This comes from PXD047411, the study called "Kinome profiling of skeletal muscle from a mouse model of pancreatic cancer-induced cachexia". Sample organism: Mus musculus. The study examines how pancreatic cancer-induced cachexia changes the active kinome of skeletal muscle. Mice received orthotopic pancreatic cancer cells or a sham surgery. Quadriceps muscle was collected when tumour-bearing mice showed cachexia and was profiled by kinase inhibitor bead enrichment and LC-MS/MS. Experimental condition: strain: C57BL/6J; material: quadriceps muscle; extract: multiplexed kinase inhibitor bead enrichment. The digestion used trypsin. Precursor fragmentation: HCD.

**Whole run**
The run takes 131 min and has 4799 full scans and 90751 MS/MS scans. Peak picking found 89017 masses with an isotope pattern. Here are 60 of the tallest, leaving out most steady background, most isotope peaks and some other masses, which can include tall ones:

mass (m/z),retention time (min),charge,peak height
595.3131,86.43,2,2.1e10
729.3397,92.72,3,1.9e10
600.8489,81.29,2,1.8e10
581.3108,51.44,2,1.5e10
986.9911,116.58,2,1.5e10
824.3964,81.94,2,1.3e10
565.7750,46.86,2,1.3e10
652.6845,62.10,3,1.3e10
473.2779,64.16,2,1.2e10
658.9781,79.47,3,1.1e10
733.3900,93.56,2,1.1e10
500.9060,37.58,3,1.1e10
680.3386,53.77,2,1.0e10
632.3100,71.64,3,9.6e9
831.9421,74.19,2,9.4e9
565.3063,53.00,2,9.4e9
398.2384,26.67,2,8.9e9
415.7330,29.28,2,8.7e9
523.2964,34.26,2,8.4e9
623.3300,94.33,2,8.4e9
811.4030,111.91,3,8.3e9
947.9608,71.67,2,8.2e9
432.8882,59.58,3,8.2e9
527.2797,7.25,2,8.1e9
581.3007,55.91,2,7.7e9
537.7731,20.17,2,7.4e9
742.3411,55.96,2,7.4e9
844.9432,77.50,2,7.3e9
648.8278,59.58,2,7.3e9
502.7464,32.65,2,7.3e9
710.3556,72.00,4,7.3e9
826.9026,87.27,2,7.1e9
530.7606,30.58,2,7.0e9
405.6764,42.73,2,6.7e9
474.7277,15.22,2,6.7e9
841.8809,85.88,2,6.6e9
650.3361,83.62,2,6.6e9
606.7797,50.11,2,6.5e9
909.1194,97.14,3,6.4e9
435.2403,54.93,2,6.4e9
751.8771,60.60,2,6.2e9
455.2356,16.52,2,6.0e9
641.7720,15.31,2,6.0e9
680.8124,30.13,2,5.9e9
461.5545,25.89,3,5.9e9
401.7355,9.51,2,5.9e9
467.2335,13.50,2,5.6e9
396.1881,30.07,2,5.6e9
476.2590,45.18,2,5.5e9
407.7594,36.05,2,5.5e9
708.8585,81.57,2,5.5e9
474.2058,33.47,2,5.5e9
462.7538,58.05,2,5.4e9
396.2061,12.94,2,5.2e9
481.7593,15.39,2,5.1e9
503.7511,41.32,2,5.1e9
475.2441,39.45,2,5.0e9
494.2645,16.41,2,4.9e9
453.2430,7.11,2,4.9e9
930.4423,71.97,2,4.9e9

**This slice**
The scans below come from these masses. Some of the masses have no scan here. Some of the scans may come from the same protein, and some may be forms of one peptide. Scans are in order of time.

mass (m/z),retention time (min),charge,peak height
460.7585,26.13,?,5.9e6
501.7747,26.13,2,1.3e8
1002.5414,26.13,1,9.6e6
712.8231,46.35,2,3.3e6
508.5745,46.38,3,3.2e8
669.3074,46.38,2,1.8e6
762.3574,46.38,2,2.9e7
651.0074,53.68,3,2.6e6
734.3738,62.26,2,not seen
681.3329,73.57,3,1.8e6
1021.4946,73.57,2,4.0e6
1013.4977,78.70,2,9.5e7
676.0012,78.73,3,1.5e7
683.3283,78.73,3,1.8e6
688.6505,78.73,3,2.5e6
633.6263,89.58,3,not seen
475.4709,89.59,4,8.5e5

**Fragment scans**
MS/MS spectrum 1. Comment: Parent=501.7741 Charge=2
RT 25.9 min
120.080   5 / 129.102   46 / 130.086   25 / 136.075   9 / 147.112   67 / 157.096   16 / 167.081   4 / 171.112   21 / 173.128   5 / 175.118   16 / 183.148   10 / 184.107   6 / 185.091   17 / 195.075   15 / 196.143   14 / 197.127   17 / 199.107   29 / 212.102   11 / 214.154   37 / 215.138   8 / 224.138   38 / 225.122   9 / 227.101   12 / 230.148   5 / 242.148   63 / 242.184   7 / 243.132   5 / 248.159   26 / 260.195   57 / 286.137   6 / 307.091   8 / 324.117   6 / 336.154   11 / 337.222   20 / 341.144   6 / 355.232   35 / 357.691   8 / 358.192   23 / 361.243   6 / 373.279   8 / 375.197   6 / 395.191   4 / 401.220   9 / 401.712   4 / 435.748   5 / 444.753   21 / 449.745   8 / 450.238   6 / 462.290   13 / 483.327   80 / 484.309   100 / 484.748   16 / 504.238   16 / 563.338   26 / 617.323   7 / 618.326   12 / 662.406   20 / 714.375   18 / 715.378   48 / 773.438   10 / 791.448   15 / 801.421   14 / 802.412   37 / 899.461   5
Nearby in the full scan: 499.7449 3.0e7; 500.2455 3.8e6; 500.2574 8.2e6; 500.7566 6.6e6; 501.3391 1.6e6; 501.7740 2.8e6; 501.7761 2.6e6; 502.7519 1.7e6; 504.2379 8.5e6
Leading candidate: NPEVTTITK, probability 0.99
From: Titin (Ttn, A2ASS6)
Labelled peaks: {"y(1)": 147.112, "y(2)": 248.159, "y(3)": 361.243, "y(4)": 462.290, "y(5)": 563.338, "y(6)": 662.406, "y(7)": 791.448, "y(8)++": 444.753, "b(2)": 212.102, "b(3)": 341.144, "y(1)-H2O": 129.102, "y(1)-NH3": 130.086, "y(2)-H2O": 230.148, "y(7)-H2O": 773.438, "y(8)-H2O++": 435.748, "b(2)-NH3": 195.075, "b(3)-NH3": 324.117, "a(2)": 184.107}
Further peaks fit a co-eluting peptide: TPSPIEAER [z=2] - y(1) 175.118, b(2) 199.107, b(3) 286.137, y(3) 375.197, y(4) 504.238, y(5) 617.323, y(6) 714.375

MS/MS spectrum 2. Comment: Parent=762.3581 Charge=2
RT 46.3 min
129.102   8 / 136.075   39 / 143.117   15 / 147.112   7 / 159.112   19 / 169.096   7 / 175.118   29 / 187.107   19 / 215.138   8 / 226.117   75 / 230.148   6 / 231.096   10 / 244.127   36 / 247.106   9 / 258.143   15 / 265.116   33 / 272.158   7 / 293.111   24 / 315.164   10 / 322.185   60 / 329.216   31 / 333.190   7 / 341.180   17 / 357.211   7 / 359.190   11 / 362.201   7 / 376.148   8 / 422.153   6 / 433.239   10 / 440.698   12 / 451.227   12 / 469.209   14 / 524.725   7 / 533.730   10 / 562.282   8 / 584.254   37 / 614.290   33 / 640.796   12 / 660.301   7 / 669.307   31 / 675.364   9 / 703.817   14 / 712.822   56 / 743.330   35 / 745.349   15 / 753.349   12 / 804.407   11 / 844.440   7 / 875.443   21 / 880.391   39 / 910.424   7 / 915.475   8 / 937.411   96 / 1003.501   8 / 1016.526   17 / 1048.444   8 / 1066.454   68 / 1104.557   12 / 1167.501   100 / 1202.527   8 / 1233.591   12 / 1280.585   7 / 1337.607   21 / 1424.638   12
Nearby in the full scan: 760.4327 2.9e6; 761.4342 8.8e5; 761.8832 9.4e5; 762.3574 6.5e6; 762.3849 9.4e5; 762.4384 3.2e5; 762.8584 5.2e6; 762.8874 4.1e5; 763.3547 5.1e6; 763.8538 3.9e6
Leading candidate: VSGLTEGHEYEFR, probability 0.99
From: Titin (Ttn, A2ASS6)
Labelled peaks: {"y(1)": 175.118, "y(2)": 322.185, "y(3)": 451.227, "y(4)": 614.290, "y(5)": 743.330, "y(6)": 880.391, "y(6)++": 440.698, "y(7)": 937.411, "y(7)++": 469.209, "y(8)": 1066.454, "y(8)++": 533.730, "y(9)": 1167.501, "y(9)++": 584.254, "y(10)": 1280.585, "y(10)++": 640.796, "y(11)": 1337.607, "y(11)++": 669.307, "y(12)": 1424.638, "y(12)++": 712.822, "b(2)": 187.107, "b(3)": 244.127, "b(4)": 357.211, "b(9)": 910.424, "b(11)": 1202.527, "y(8)-H2O": 1048.444, "y(8)-H2O++": 524.725, "y(11)-H2O++": 660.301, "y(12)-H2O++": 703.817, "b(2)-H2O": 169.096, "b(3)-H2O": 226.117, "a(2)": 159.112, "a(4)": 329.216, "parent-H2O++": 753.349, "internal-LT": 215.138, "internal-TE": 231.096, "internal-SGL": 258.143, "internal-GLT": 272.158, "internal-SGLT": 359.190, "imm Y": 136.075}
Further peaks fit a co-eluting peptide: YEETQAELEASQK [z=2] - y(1) 147.112, b(2) 293.111, y(3) 362.201, b(3) 422.153, y(4) 433.239, y(5) 562.282, y(6) 675.364, y(7) 804.407, y(8) 875.443, y(9) 1003.501, y(11) 1233.591

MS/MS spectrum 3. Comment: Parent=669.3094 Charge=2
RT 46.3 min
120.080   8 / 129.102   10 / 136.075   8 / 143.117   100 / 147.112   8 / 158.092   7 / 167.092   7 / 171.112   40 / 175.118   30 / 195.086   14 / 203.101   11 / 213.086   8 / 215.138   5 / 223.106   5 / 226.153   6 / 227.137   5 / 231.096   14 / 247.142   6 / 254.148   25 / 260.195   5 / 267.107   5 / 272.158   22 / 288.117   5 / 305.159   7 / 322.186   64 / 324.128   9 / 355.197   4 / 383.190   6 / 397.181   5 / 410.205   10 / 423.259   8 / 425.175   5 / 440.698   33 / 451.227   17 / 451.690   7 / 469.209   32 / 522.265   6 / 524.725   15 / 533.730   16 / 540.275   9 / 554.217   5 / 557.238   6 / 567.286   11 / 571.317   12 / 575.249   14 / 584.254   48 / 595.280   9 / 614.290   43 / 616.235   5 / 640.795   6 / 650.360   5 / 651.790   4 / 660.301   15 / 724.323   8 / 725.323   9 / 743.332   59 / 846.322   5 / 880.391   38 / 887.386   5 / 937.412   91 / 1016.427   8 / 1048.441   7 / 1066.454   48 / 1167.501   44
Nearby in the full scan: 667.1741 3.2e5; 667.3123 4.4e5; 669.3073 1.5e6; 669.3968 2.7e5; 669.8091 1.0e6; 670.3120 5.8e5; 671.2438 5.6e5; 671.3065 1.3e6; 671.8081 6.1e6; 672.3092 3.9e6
Against scan 2, this peptide measures about 186.10 Da lighter. The two peak together, so the shorter may have broken off the longer in the ion source. The peaks in common include that scan's y(6)++, y(7), y(7)++, y(8), y(8)++, y(9), y(9)++ and y(10)++. Moved by the same mass: that scan's b(4) to 171.112 (b(2) here), b(9) to 724.323 (b(7) here), b(11) to 1016.427 (b(9) here).
Leading candidate: GLTEGHEYEFR, probability 0.99
From: Titin (Ttn, A2ASS6)
Labelled peaks: {"y(1)": 175.118, "y(2)": 322.186, "y(3)": 451.227, "y(4)": 614.290, "y(5)": 743.332, "y(6)": 880.391, "y(6)++": 440.698, "y(7)": 937.412, "y(7)++": 469.209, "y(8)": 1066.454, "y(8)++": 533.730, "y(9)": 1167.501, "y(9)++": 584.254, "y(10)++": 640.795, "b(2)": 171.112, "b(3)": 272.158, "b(6)": 595.280, "b(7)": 724.323, "b(8)": 887.386, "b(9)": 1016.427, "y(1)-NH3": 158.092, "y(2)-NH3": 305.159, "y(5)-H2O": 725.323, "y(8)-H2O": 1048.441, "y(8)-H2O++": 524.725, "y(9)-H2O++": 575.249, "b(3)-H2O": 254.148, "b(4)-H2O": 383.190, "a(2)": 143.117, "a(6)": 567.286, "parent-H2O++": 660.301, "internal-GH-CO": 167.092, "internal-GH": 195.086, "internal-TE-CO": 203.101, "internal-TE-H2O": 213.086, "internal-LT": 215.138, "internal-TE": 231.096, "internal-HE": 267.107, "internal-TEG": 288.117, "internal-EGH": 324.128, "internal-TEGH": 425.175, "imm F": 120.080, "imm Y": 136.075}

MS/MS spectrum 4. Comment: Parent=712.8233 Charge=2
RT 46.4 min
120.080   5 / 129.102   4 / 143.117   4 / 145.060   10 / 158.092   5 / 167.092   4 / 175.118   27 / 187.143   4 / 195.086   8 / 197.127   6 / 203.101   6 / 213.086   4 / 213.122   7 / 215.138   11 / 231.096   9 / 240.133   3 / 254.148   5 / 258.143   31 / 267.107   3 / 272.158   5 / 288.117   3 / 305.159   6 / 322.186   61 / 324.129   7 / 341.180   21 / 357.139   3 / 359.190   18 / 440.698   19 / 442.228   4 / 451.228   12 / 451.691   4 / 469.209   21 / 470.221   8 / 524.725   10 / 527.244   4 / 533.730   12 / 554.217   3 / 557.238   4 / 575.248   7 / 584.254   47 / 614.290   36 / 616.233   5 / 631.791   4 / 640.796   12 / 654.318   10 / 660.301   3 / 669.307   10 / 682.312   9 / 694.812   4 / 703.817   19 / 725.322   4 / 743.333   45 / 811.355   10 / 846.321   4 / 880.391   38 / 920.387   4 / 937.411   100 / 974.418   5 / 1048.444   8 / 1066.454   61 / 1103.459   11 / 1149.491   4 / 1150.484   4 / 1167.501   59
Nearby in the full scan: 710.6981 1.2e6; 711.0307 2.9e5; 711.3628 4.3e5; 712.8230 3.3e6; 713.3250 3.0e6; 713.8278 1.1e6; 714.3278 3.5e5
Against scan 3, this peptide measures about 87.03 Da heavier. The two peak together, so the shorter may have broken off the longer in the ion source. Shared peaks include that scan's y(6)++, y(7), y(7)++, y(8), y(8)++, y(9), y(9)++ and y(10)++. Moved by the same mass: scan 3's b(2) to 258.143 (b(3) here), b(3) to 359.190 (b(4) here), b(6) to 682.312 (b(7) here), b(7) to 811.355 (b(8) here), b(8) to 974.418 (b(9) here).
Leading candidate: SGLTEGHEYEFR, probability 0.99
From: Titin (Ttn, A2ASS6)
Labelled peaks: {"y(1)": 175.118, "y(2)": 322.186, "y(3)": 451.228, "y(4)": 614.290, "y(5)": 743.333, "y(6)": 880.391, "y(6)++": 440.698, "y(7)": 937.411, "y(7)++": 469.209, "y(8)": 1066.454, "y(8)++": 533.730, "y(9)": 1167.501, "y(9)++": 584.254, "y(10)++": 640.796, "y(11)++": 669.307, "b(2)": 145.060, "b(3)": 258.143, "b(4)": 359.190, "b(7)": 682.312, "b(8)": 811.355, "b(9)": 974.418, "b(10)": 1103.459, "y(1)-NH3": 158.092, "y(2)-NH3": 305.159, "y(5)-H2O": 725.322, "y(7)-NH3": 920.387, "y(8)-H2O": 1048.444, "y(8)-H2O++": 524.725, "y(9)-H2O": 1149.491, "y(9)-NH3": 1150.484, "y(9)-H2O++": 575.248, "y(10)-H2O++": 631.791, "y(11)-H2O++": 660.301, "b(3)-H2O": 240.133, "b(4)-H2O": 341.180, "b(5)-H2O": 470.221, "b(6)-H2O": 527.244, "a(7)": 654.318, "parent-H2O++": 703.817, "internal-GH-CO": 167.092, "internal-LT-CO": 187.143, "internal-GH": 195.086, "internal-LT-H2O": 197.127, "internal-TE-CO": 203.101, "internal-TE-H2O": 213.086, "internal-LT": 215.138, "internal-TE": 231.096, "internal-GLT-H2O": 254.148, "internal-HE": 267.107, "internal-GLT": 272.158, "internal-TEG": 288.117, "internal-EGH": 324.129, "imm F": 120.080}

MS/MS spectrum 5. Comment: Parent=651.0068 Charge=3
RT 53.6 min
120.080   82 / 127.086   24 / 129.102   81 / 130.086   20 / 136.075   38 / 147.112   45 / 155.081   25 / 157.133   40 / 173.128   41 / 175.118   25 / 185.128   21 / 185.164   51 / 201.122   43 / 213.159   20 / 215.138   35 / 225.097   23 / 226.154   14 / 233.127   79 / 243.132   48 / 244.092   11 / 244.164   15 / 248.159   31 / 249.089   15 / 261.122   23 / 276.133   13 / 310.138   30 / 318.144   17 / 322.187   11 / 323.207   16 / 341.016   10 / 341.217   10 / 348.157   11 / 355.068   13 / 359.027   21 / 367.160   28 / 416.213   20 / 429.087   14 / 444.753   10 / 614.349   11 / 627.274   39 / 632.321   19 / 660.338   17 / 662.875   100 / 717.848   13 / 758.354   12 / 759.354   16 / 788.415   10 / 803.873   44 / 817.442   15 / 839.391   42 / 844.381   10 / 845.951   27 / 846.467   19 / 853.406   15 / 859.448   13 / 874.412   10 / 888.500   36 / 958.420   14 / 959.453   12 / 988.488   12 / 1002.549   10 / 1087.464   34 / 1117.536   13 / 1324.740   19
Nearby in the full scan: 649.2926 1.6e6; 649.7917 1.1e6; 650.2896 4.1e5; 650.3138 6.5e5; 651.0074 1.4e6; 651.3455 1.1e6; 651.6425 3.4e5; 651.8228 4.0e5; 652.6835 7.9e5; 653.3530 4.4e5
Against scan 1, this peptide measures about 948.46 Da heavier. Recurring here: scan 1's y(1), y(2) and y(8)++.
Leading candidate: PYGPPDPPKNPEVTTITK, probability 0.90
From: Titin (Ttn, A2ASS6)
Labelled peaks: {"y(1)": 147.112, "y(2)": 248.159, "y(8)": 888.500, "y(8)++": 444.753, "y(9)": 1002.549, "y(11)++": 614.349, "y(12)": 1324.740, "y(12)++": 662.875, "y(15)++": 817.442, "y(16)++": 845.951, "b(2)": 261.122, "b(3)": 318.144, "b(6)": 627.274, "y(1)-H2O": 129.102, "y(1)-NH3": 130.086, "a(2)": 233.127, "internal-PPD": 310.138, "internal-PPK": 323.207, "internal-GPPD": 367.160, "imm Y": 136.075}

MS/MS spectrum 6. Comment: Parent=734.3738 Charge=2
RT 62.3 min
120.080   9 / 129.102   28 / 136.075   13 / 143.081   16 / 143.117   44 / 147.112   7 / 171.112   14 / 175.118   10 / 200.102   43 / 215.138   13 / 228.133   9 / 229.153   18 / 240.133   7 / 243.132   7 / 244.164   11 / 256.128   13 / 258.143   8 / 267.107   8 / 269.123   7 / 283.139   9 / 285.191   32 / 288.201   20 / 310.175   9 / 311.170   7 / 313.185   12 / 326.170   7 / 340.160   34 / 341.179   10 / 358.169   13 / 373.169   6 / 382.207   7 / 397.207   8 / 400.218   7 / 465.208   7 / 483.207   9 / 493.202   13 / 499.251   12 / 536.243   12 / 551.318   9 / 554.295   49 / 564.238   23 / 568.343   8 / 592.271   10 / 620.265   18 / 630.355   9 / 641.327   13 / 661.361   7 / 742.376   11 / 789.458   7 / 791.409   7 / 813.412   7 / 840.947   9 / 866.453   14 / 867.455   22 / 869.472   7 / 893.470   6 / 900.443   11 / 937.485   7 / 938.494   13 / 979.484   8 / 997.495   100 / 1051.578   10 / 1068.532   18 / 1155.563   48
Leading candidate: AAGISAPSATSPFYK, probability 0.99
From: Titin (Ttn, A2ASS6)
Labelled peaks: {"y(1)": 147.112, "y(2)": 310.175, "y(4)": 554.295, "y(5)": 641.327, "y(6)": 742.376, "y(7)": 813.412, "y(8)": 900.443, "y(9)": 997.495, "y(9)++": 499.251, "y(10)": 1068.532, "y(11)": 1155.563, "b(2)": 143.081, "b(3)": 200.102, "b(4)": 313.185, "b(5)": 400.218, "y(1)-H2O": 129.102, "y(9)-H2O": 979.484, "b(5)-H2O": 382.207, "a(4)": 285.191, "internal-GI-CO": 143.117, "internal-GI": 171.112, "internal-GIS-H2O": 240.133, "internal-SAP": 256.128, "internal-GIS": 258.143, "imm F": 120.080, "imm Y": 136.075}

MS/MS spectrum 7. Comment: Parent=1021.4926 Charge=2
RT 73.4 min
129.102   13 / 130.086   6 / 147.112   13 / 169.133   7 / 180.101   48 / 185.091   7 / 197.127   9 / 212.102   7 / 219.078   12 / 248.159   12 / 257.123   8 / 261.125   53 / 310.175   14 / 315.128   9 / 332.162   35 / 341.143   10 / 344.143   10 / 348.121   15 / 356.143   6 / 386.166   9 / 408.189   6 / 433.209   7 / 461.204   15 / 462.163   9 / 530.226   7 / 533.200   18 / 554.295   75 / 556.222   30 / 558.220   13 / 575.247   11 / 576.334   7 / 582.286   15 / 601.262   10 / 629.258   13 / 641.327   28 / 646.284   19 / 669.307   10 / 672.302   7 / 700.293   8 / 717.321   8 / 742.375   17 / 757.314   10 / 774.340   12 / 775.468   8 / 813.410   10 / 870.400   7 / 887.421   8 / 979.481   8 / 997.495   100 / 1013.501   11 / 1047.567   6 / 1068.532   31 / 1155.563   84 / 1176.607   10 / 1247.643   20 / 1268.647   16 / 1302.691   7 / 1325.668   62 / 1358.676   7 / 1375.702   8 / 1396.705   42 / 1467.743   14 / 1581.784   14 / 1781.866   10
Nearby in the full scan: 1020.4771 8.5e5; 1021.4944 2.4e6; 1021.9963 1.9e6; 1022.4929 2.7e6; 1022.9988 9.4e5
Against scan 6, the neutral mass is about 574.24 Da heavier. The peaks in common include that scan's y(2), y(4), y(5), y(6), y(7), y(9), y(10) and y(11). Moved by the same mass: that scan's b(2) to 717.321 (b(7) here), b(3) to 774.340 (b(8) here), b(4) to 887.421 (b(9) here).
Leading candidate: IM(ox)AENAAGISAPSATSPFYK, probability 0.99
From: Titin (Ttn, A2ASS6)
Labelled peaks: {"y(1)": 147.112, "y(2)": 310.175, "y(4)": 554.295, "y(5)": 641.327, "y(6)": 742.375, "y(7)": 813.410, "y(9)": 997.495, "y(10)": 1068.532, "y(11)": 1155.563, "y(12)": 1268.647, "y(13)": 1325.668, "y(14)": 1396.705, "y(15)": 1467.743, "y(16)": 1581.784, "y(18)": 1781.866, "b(2)": 261.125, "b(3)": 332.162, "b(4)": 461.204, "b(5)": 575.247, "b(6)": 646.284, "b(7)": 717.321, "b(8)": 774.340, "b(9)": 887.421, "y(1)-H2O": 129.102, "y(1)-NH3": 130.086, "y(9)-H2O": 979.481, "b(2)-CH4SO": 197.127, "b(5)-NH3": 558.220, "b(6)-CH4SO": 582.286, "b(6)-NH3": 629.258, "b(7)-NH3": 700.293, "b(8)-NH3": 757.314, "b(9)-NH3": 870.400, "a(4)": 433.209, "internal-PS": 185.091, "internal-M(ox)A": 219.078, "internal-NAA": 257.123, "internal-AEN": 315.128, "internal-M(ox)AE": 348.121, "internal-AENA": 386.166, "internal-PFY": 408.189, "internal-M(ox)AEN": 462.163}

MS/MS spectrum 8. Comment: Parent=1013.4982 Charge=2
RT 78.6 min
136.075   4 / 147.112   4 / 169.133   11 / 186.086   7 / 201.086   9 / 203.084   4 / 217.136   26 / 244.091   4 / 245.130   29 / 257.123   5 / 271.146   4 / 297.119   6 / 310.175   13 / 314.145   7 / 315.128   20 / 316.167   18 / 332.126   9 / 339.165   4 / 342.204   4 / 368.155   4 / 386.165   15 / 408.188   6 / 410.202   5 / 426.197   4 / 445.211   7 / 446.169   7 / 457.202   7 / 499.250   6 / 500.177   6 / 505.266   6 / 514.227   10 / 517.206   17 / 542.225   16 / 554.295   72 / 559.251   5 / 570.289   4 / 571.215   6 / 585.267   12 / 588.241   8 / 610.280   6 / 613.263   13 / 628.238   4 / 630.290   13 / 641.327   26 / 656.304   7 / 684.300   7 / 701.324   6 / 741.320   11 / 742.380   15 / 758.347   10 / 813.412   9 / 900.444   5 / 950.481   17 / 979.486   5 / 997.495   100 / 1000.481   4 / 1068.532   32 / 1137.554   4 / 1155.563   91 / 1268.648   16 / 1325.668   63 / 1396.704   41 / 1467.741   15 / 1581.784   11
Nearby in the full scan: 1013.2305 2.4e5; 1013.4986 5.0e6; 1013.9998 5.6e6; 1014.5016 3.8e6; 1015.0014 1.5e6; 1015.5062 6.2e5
Compared with scan 7, the neutral mass is about 15.99 Da lighter. Shared peaks include that scan's y(9), y(10), y(11), y(12), y(13), y(14), y(15) and y(16). Shifted by that mass: that scan's b(2) to 245.130, b(3) to 316.167, b(4) to 445.211, b(5) to 559.251, b(6) to 630.290.
Leading candidate: IMAENAAGISAPSATSPFYK, probability 0.99
From: Titin (Ttn, A2ASS6)
Labelled peaks: {"y(1)": 147.112, "y(2)": 310.175, "y(4)": 554.295, "y(5)": 641.327, "y(6)": 742.380, "y(7)": 813.412, "y(8)": 900.444, "y(9)": 997.495, "y(10)": 1068.532, "y(11)": 1155.563, "y(12)": 1268.648, "y(13)": 1325.668, "y(14)": 1396.704, "y(15)": 1467.741, "y(16)": 1581.784, "b(2)": 245.130, "b(3)": 316.167, "b(4)": 445.211, "b(5)": 559.251, "b(6)": 630.290, "b(7)": 701.324, "b(8)": 758.347, "y(9)-H2O": 979.486, "y(11)-H2O": 1137.554, "b(5)-NH3": 542.225, "b(6)-NH3": 613.263, "b(7)-NH3": 684.300, "b(8)-NH3": 741.320, "a(2)": 217.136, "internal-NA": 186.086, "internal-AE": 201.086, "internal-MA": 203.084, "internal-EN": 244.091, "internal-NAA": 257.123, "internal-AEN-H2O": 297.119, "internal-NAAG": 314.145, "internal-AEN": 315.128, "internal-MAE": 332.126, "internal-AENA": 386.165, "internal-PFY": 408.188, "internal-MAEN": 446.169, "imm Y": 136.075}

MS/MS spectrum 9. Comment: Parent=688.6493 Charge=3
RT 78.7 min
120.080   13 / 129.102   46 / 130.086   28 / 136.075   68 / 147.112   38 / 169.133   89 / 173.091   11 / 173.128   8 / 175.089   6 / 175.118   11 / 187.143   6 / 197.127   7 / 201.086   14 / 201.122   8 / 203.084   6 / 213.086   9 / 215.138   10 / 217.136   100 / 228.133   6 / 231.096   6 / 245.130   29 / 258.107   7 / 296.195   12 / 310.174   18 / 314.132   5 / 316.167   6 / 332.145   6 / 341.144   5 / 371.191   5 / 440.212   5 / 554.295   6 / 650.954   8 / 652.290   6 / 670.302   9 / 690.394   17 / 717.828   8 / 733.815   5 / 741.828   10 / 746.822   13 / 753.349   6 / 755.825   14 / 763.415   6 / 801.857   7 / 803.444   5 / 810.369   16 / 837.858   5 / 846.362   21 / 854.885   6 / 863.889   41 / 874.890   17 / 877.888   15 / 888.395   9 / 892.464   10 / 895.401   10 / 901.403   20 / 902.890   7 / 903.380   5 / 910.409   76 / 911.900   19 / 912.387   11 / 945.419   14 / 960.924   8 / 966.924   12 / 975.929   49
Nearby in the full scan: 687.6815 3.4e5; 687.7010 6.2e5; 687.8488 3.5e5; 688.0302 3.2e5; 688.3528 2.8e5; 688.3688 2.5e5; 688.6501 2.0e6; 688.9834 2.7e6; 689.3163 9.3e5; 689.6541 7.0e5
Leading candidate: none found

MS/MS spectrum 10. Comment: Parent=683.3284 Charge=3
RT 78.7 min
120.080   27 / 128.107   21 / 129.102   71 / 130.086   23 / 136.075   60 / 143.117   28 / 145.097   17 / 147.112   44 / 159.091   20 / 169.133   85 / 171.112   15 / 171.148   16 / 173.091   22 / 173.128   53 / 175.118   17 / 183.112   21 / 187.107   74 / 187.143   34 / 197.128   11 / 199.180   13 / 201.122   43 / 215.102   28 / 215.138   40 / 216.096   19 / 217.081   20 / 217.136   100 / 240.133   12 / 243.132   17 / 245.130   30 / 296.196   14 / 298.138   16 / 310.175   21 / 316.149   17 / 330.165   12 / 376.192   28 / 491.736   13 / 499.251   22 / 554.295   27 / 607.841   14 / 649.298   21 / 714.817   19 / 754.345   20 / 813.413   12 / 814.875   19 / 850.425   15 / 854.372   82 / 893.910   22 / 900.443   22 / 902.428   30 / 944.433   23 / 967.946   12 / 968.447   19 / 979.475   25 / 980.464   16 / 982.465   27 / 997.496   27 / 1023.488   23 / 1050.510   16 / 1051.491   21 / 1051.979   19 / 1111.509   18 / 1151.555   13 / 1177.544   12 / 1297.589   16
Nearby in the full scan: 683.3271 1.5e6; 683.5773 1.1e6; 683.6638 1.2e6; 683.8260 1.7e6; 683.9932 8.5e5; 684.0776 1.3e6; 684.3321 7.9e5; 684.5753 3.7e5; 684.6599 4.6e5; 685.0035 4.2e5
Leading candidate: IMAENAAGISAPSATSPFYK with a sodium ion in place of a proton (+21.982 Da); the site is not settled, probability 0.40
From: Titin (Ttn, A2ASS6), if the peptide is right
Labelled peaks: {"y(1)": 147.112, "y(2)": 310.175, "y(4)": 554.295, "y(7)": 813.413, "y(8)": 900.443, "y(9)": 997.496, "y(9)++": 499.251, "y(18)++": 902.428, "y(19)++": 967.946, "b(2)": 245.130, "b(11)": 1051.491, "y(1)-H2O": 129.102, "y(1)-NH3": 130.086, "y(18)-NH3++": 893.910, "a(2)": 217.136, "a(11)": 1023.488, "imm F": 120.080, "imm Y": 136.075, "y(19)++ M+1": 968.447}

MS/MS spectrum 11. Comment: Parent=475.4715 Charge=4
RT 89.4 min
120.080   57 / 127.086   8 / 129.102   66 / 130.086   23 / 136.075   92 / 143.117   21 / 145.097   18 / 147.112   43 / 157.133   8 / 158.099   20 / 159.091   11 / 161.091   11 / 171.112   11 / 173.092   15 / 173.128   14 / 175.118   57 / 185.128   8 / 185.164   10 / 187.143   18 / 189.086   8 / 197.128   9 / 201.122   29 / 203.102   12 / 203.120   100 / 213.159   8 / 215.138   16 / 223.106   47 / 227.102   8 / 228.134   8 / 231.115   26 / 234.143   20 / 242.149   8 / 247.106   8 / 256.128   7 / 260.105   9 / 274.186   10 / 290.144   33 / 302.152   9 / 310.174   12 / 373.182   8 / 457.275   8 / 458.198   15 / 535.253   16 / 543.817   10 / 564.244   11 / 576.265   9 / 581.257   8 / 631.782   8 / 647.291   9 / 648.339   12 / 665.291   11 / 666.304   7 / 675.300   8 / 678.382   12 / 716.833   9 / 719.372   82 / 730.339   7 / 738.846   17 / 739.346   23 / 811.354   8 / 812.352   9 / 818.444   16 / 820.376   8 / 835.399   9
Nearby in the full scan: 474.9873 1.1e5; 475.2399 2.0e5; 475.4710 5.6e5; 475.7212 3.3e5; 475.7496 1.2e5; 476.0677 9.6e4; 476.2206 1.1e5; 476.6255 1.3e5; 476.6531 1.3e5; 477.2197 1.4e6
Leading candidate: ATSYTITSLIENQEYK with a calcium ion in place of two protons (+37.947 Da) (unlocalised), probability 0.40
From: Titin (Ttn, A2ASS6), if the peptide is right
Labelled peaks: {"y(1)": 147.112, "y(2)": 310.174, "y(9)++": 581.257, "y(10)++": 631.782, "y(12)++": 738.846, "y(13)++": 820.376, "b(2)": 173.092, "y(1)-H2O": 129.102, "y(1)-NH3": 130.086, "y(12)-NH3++": 730.339, "a(2)": 145.097, "imm Y": 136.075, "y(12)++ M+1": 739.346}

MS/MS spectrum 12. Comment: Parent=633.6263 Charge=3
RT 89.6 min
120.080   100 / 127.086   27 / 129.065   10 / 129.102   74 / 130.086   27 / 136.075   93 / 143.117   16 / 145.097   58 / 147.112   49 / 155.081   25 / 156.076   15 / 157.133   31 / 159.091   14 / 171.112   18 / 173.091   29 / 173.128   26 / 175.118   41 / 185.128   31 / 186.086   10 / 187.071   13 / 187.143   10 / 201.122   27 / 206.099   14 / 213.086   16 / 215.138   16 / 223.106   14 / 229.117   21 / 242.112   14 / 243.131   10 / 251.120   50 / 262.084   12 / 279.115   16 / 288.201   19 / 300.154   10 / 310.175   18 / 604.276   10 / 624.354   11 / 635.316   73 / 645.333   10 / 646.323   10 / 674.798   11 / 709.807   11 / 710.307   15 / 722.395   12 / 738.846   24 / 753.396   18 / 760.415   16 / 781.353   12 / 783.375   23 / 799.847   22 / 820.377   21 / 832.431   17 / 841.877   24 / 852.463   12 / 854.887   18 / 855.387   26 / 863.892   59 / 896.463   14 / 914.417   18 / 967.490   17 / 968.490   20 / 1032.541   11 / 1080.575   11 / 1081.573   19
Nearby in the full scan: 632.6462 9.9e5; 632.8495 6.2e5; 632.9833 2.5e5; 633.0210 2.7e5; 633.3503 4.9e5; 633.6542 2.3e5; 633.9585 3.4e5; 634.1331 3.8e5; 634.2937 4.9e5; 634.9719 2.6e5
Leading candidate: ATSYTITSLIENQEYK plus a calcium ion in place of two protons (+37.947 Da), site not determined, probability 0.40
From: Titin (Ttn, A2ASS6), if the peptide is right
Labelled peaks: {"y(1)": 147.112, "y(2)": 310.175, "y(12)++": 738.846, "y(13)++": 820.377, "y(14)++": 863.892, "y(15)++": 914.417, "b(2)": 173.091, "y(1)-H2O": 129.102, "y(1)-NH3": 130.086, "y(14)-H2O++": 854.887, "y(14)-NH3++": 855.387, "b(2)-H2O": 155.081, "b(3)-H2O": 242.112, "a(2)": 145.097, "imm Y": 136.075}

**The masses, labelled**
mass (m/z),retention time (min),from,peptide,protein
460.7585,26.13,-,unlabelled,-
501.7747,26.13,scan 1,NPEVTTITK,Ttn
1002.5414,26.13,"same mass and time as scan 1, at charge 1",NPEVTTITK,Ttn
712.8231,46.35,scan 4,SGLTEGHEYEFR,Ttn
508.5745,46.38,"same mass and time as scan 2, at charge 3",VSGLTEGHEYEFR,Ttn
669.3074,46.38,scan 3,GLTEGHEYEFR,Ttn
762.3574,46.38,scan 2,VSGLTEGHEYEFR,Ttn
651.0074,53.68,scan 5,PYGPPDPPKNPEVTTITK,Ttn
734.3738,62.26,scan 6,AAGISAPSATSPFYK,Ttn
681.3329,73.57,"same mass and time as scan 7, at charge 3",IM(ox)AENAAGISAPSATSPFYK,Ttn
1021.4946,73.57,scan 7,IM(ox)AENAAGISAPSATSPFYK,Ttn
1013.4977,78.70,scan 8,IMAENAAGISAPSATSPFYK,Ttn
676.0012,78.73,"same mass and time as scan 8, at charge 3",IMAENAAGISAPSATSPFYK,Ttn
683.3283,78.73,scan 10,"IMAENAAGISAPSATSPFYK plus a sodium ion in place of a proton (+21.982 Da), site not determined (only a guess)","Ttn, if the peptide is right"
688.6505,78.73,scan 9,unlabelled,-
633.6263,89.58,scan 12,ATSYTITSLIENQEYK with a calcium ion in place of two protons (+37.947 Da) (unlocalised) (only a guess),"Ttn, if the peptide is right"
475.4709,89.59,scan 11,ATSYTITSLIENQEYK with a calcium ion in place of two protons (+37.947 Da); the site is not settled (only a guess),"Ttn, if the peptide is right"

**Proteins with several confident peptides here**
- Scans 1, 2, 3, 4, 5, 6, 7 and 8: 7 peptides of Titin (Ttn, A2ASS6). These scans cover residues 23440-23457 and 23505-23537 of its 35213 residues. Scans 10, 11 and 12 may belong here too.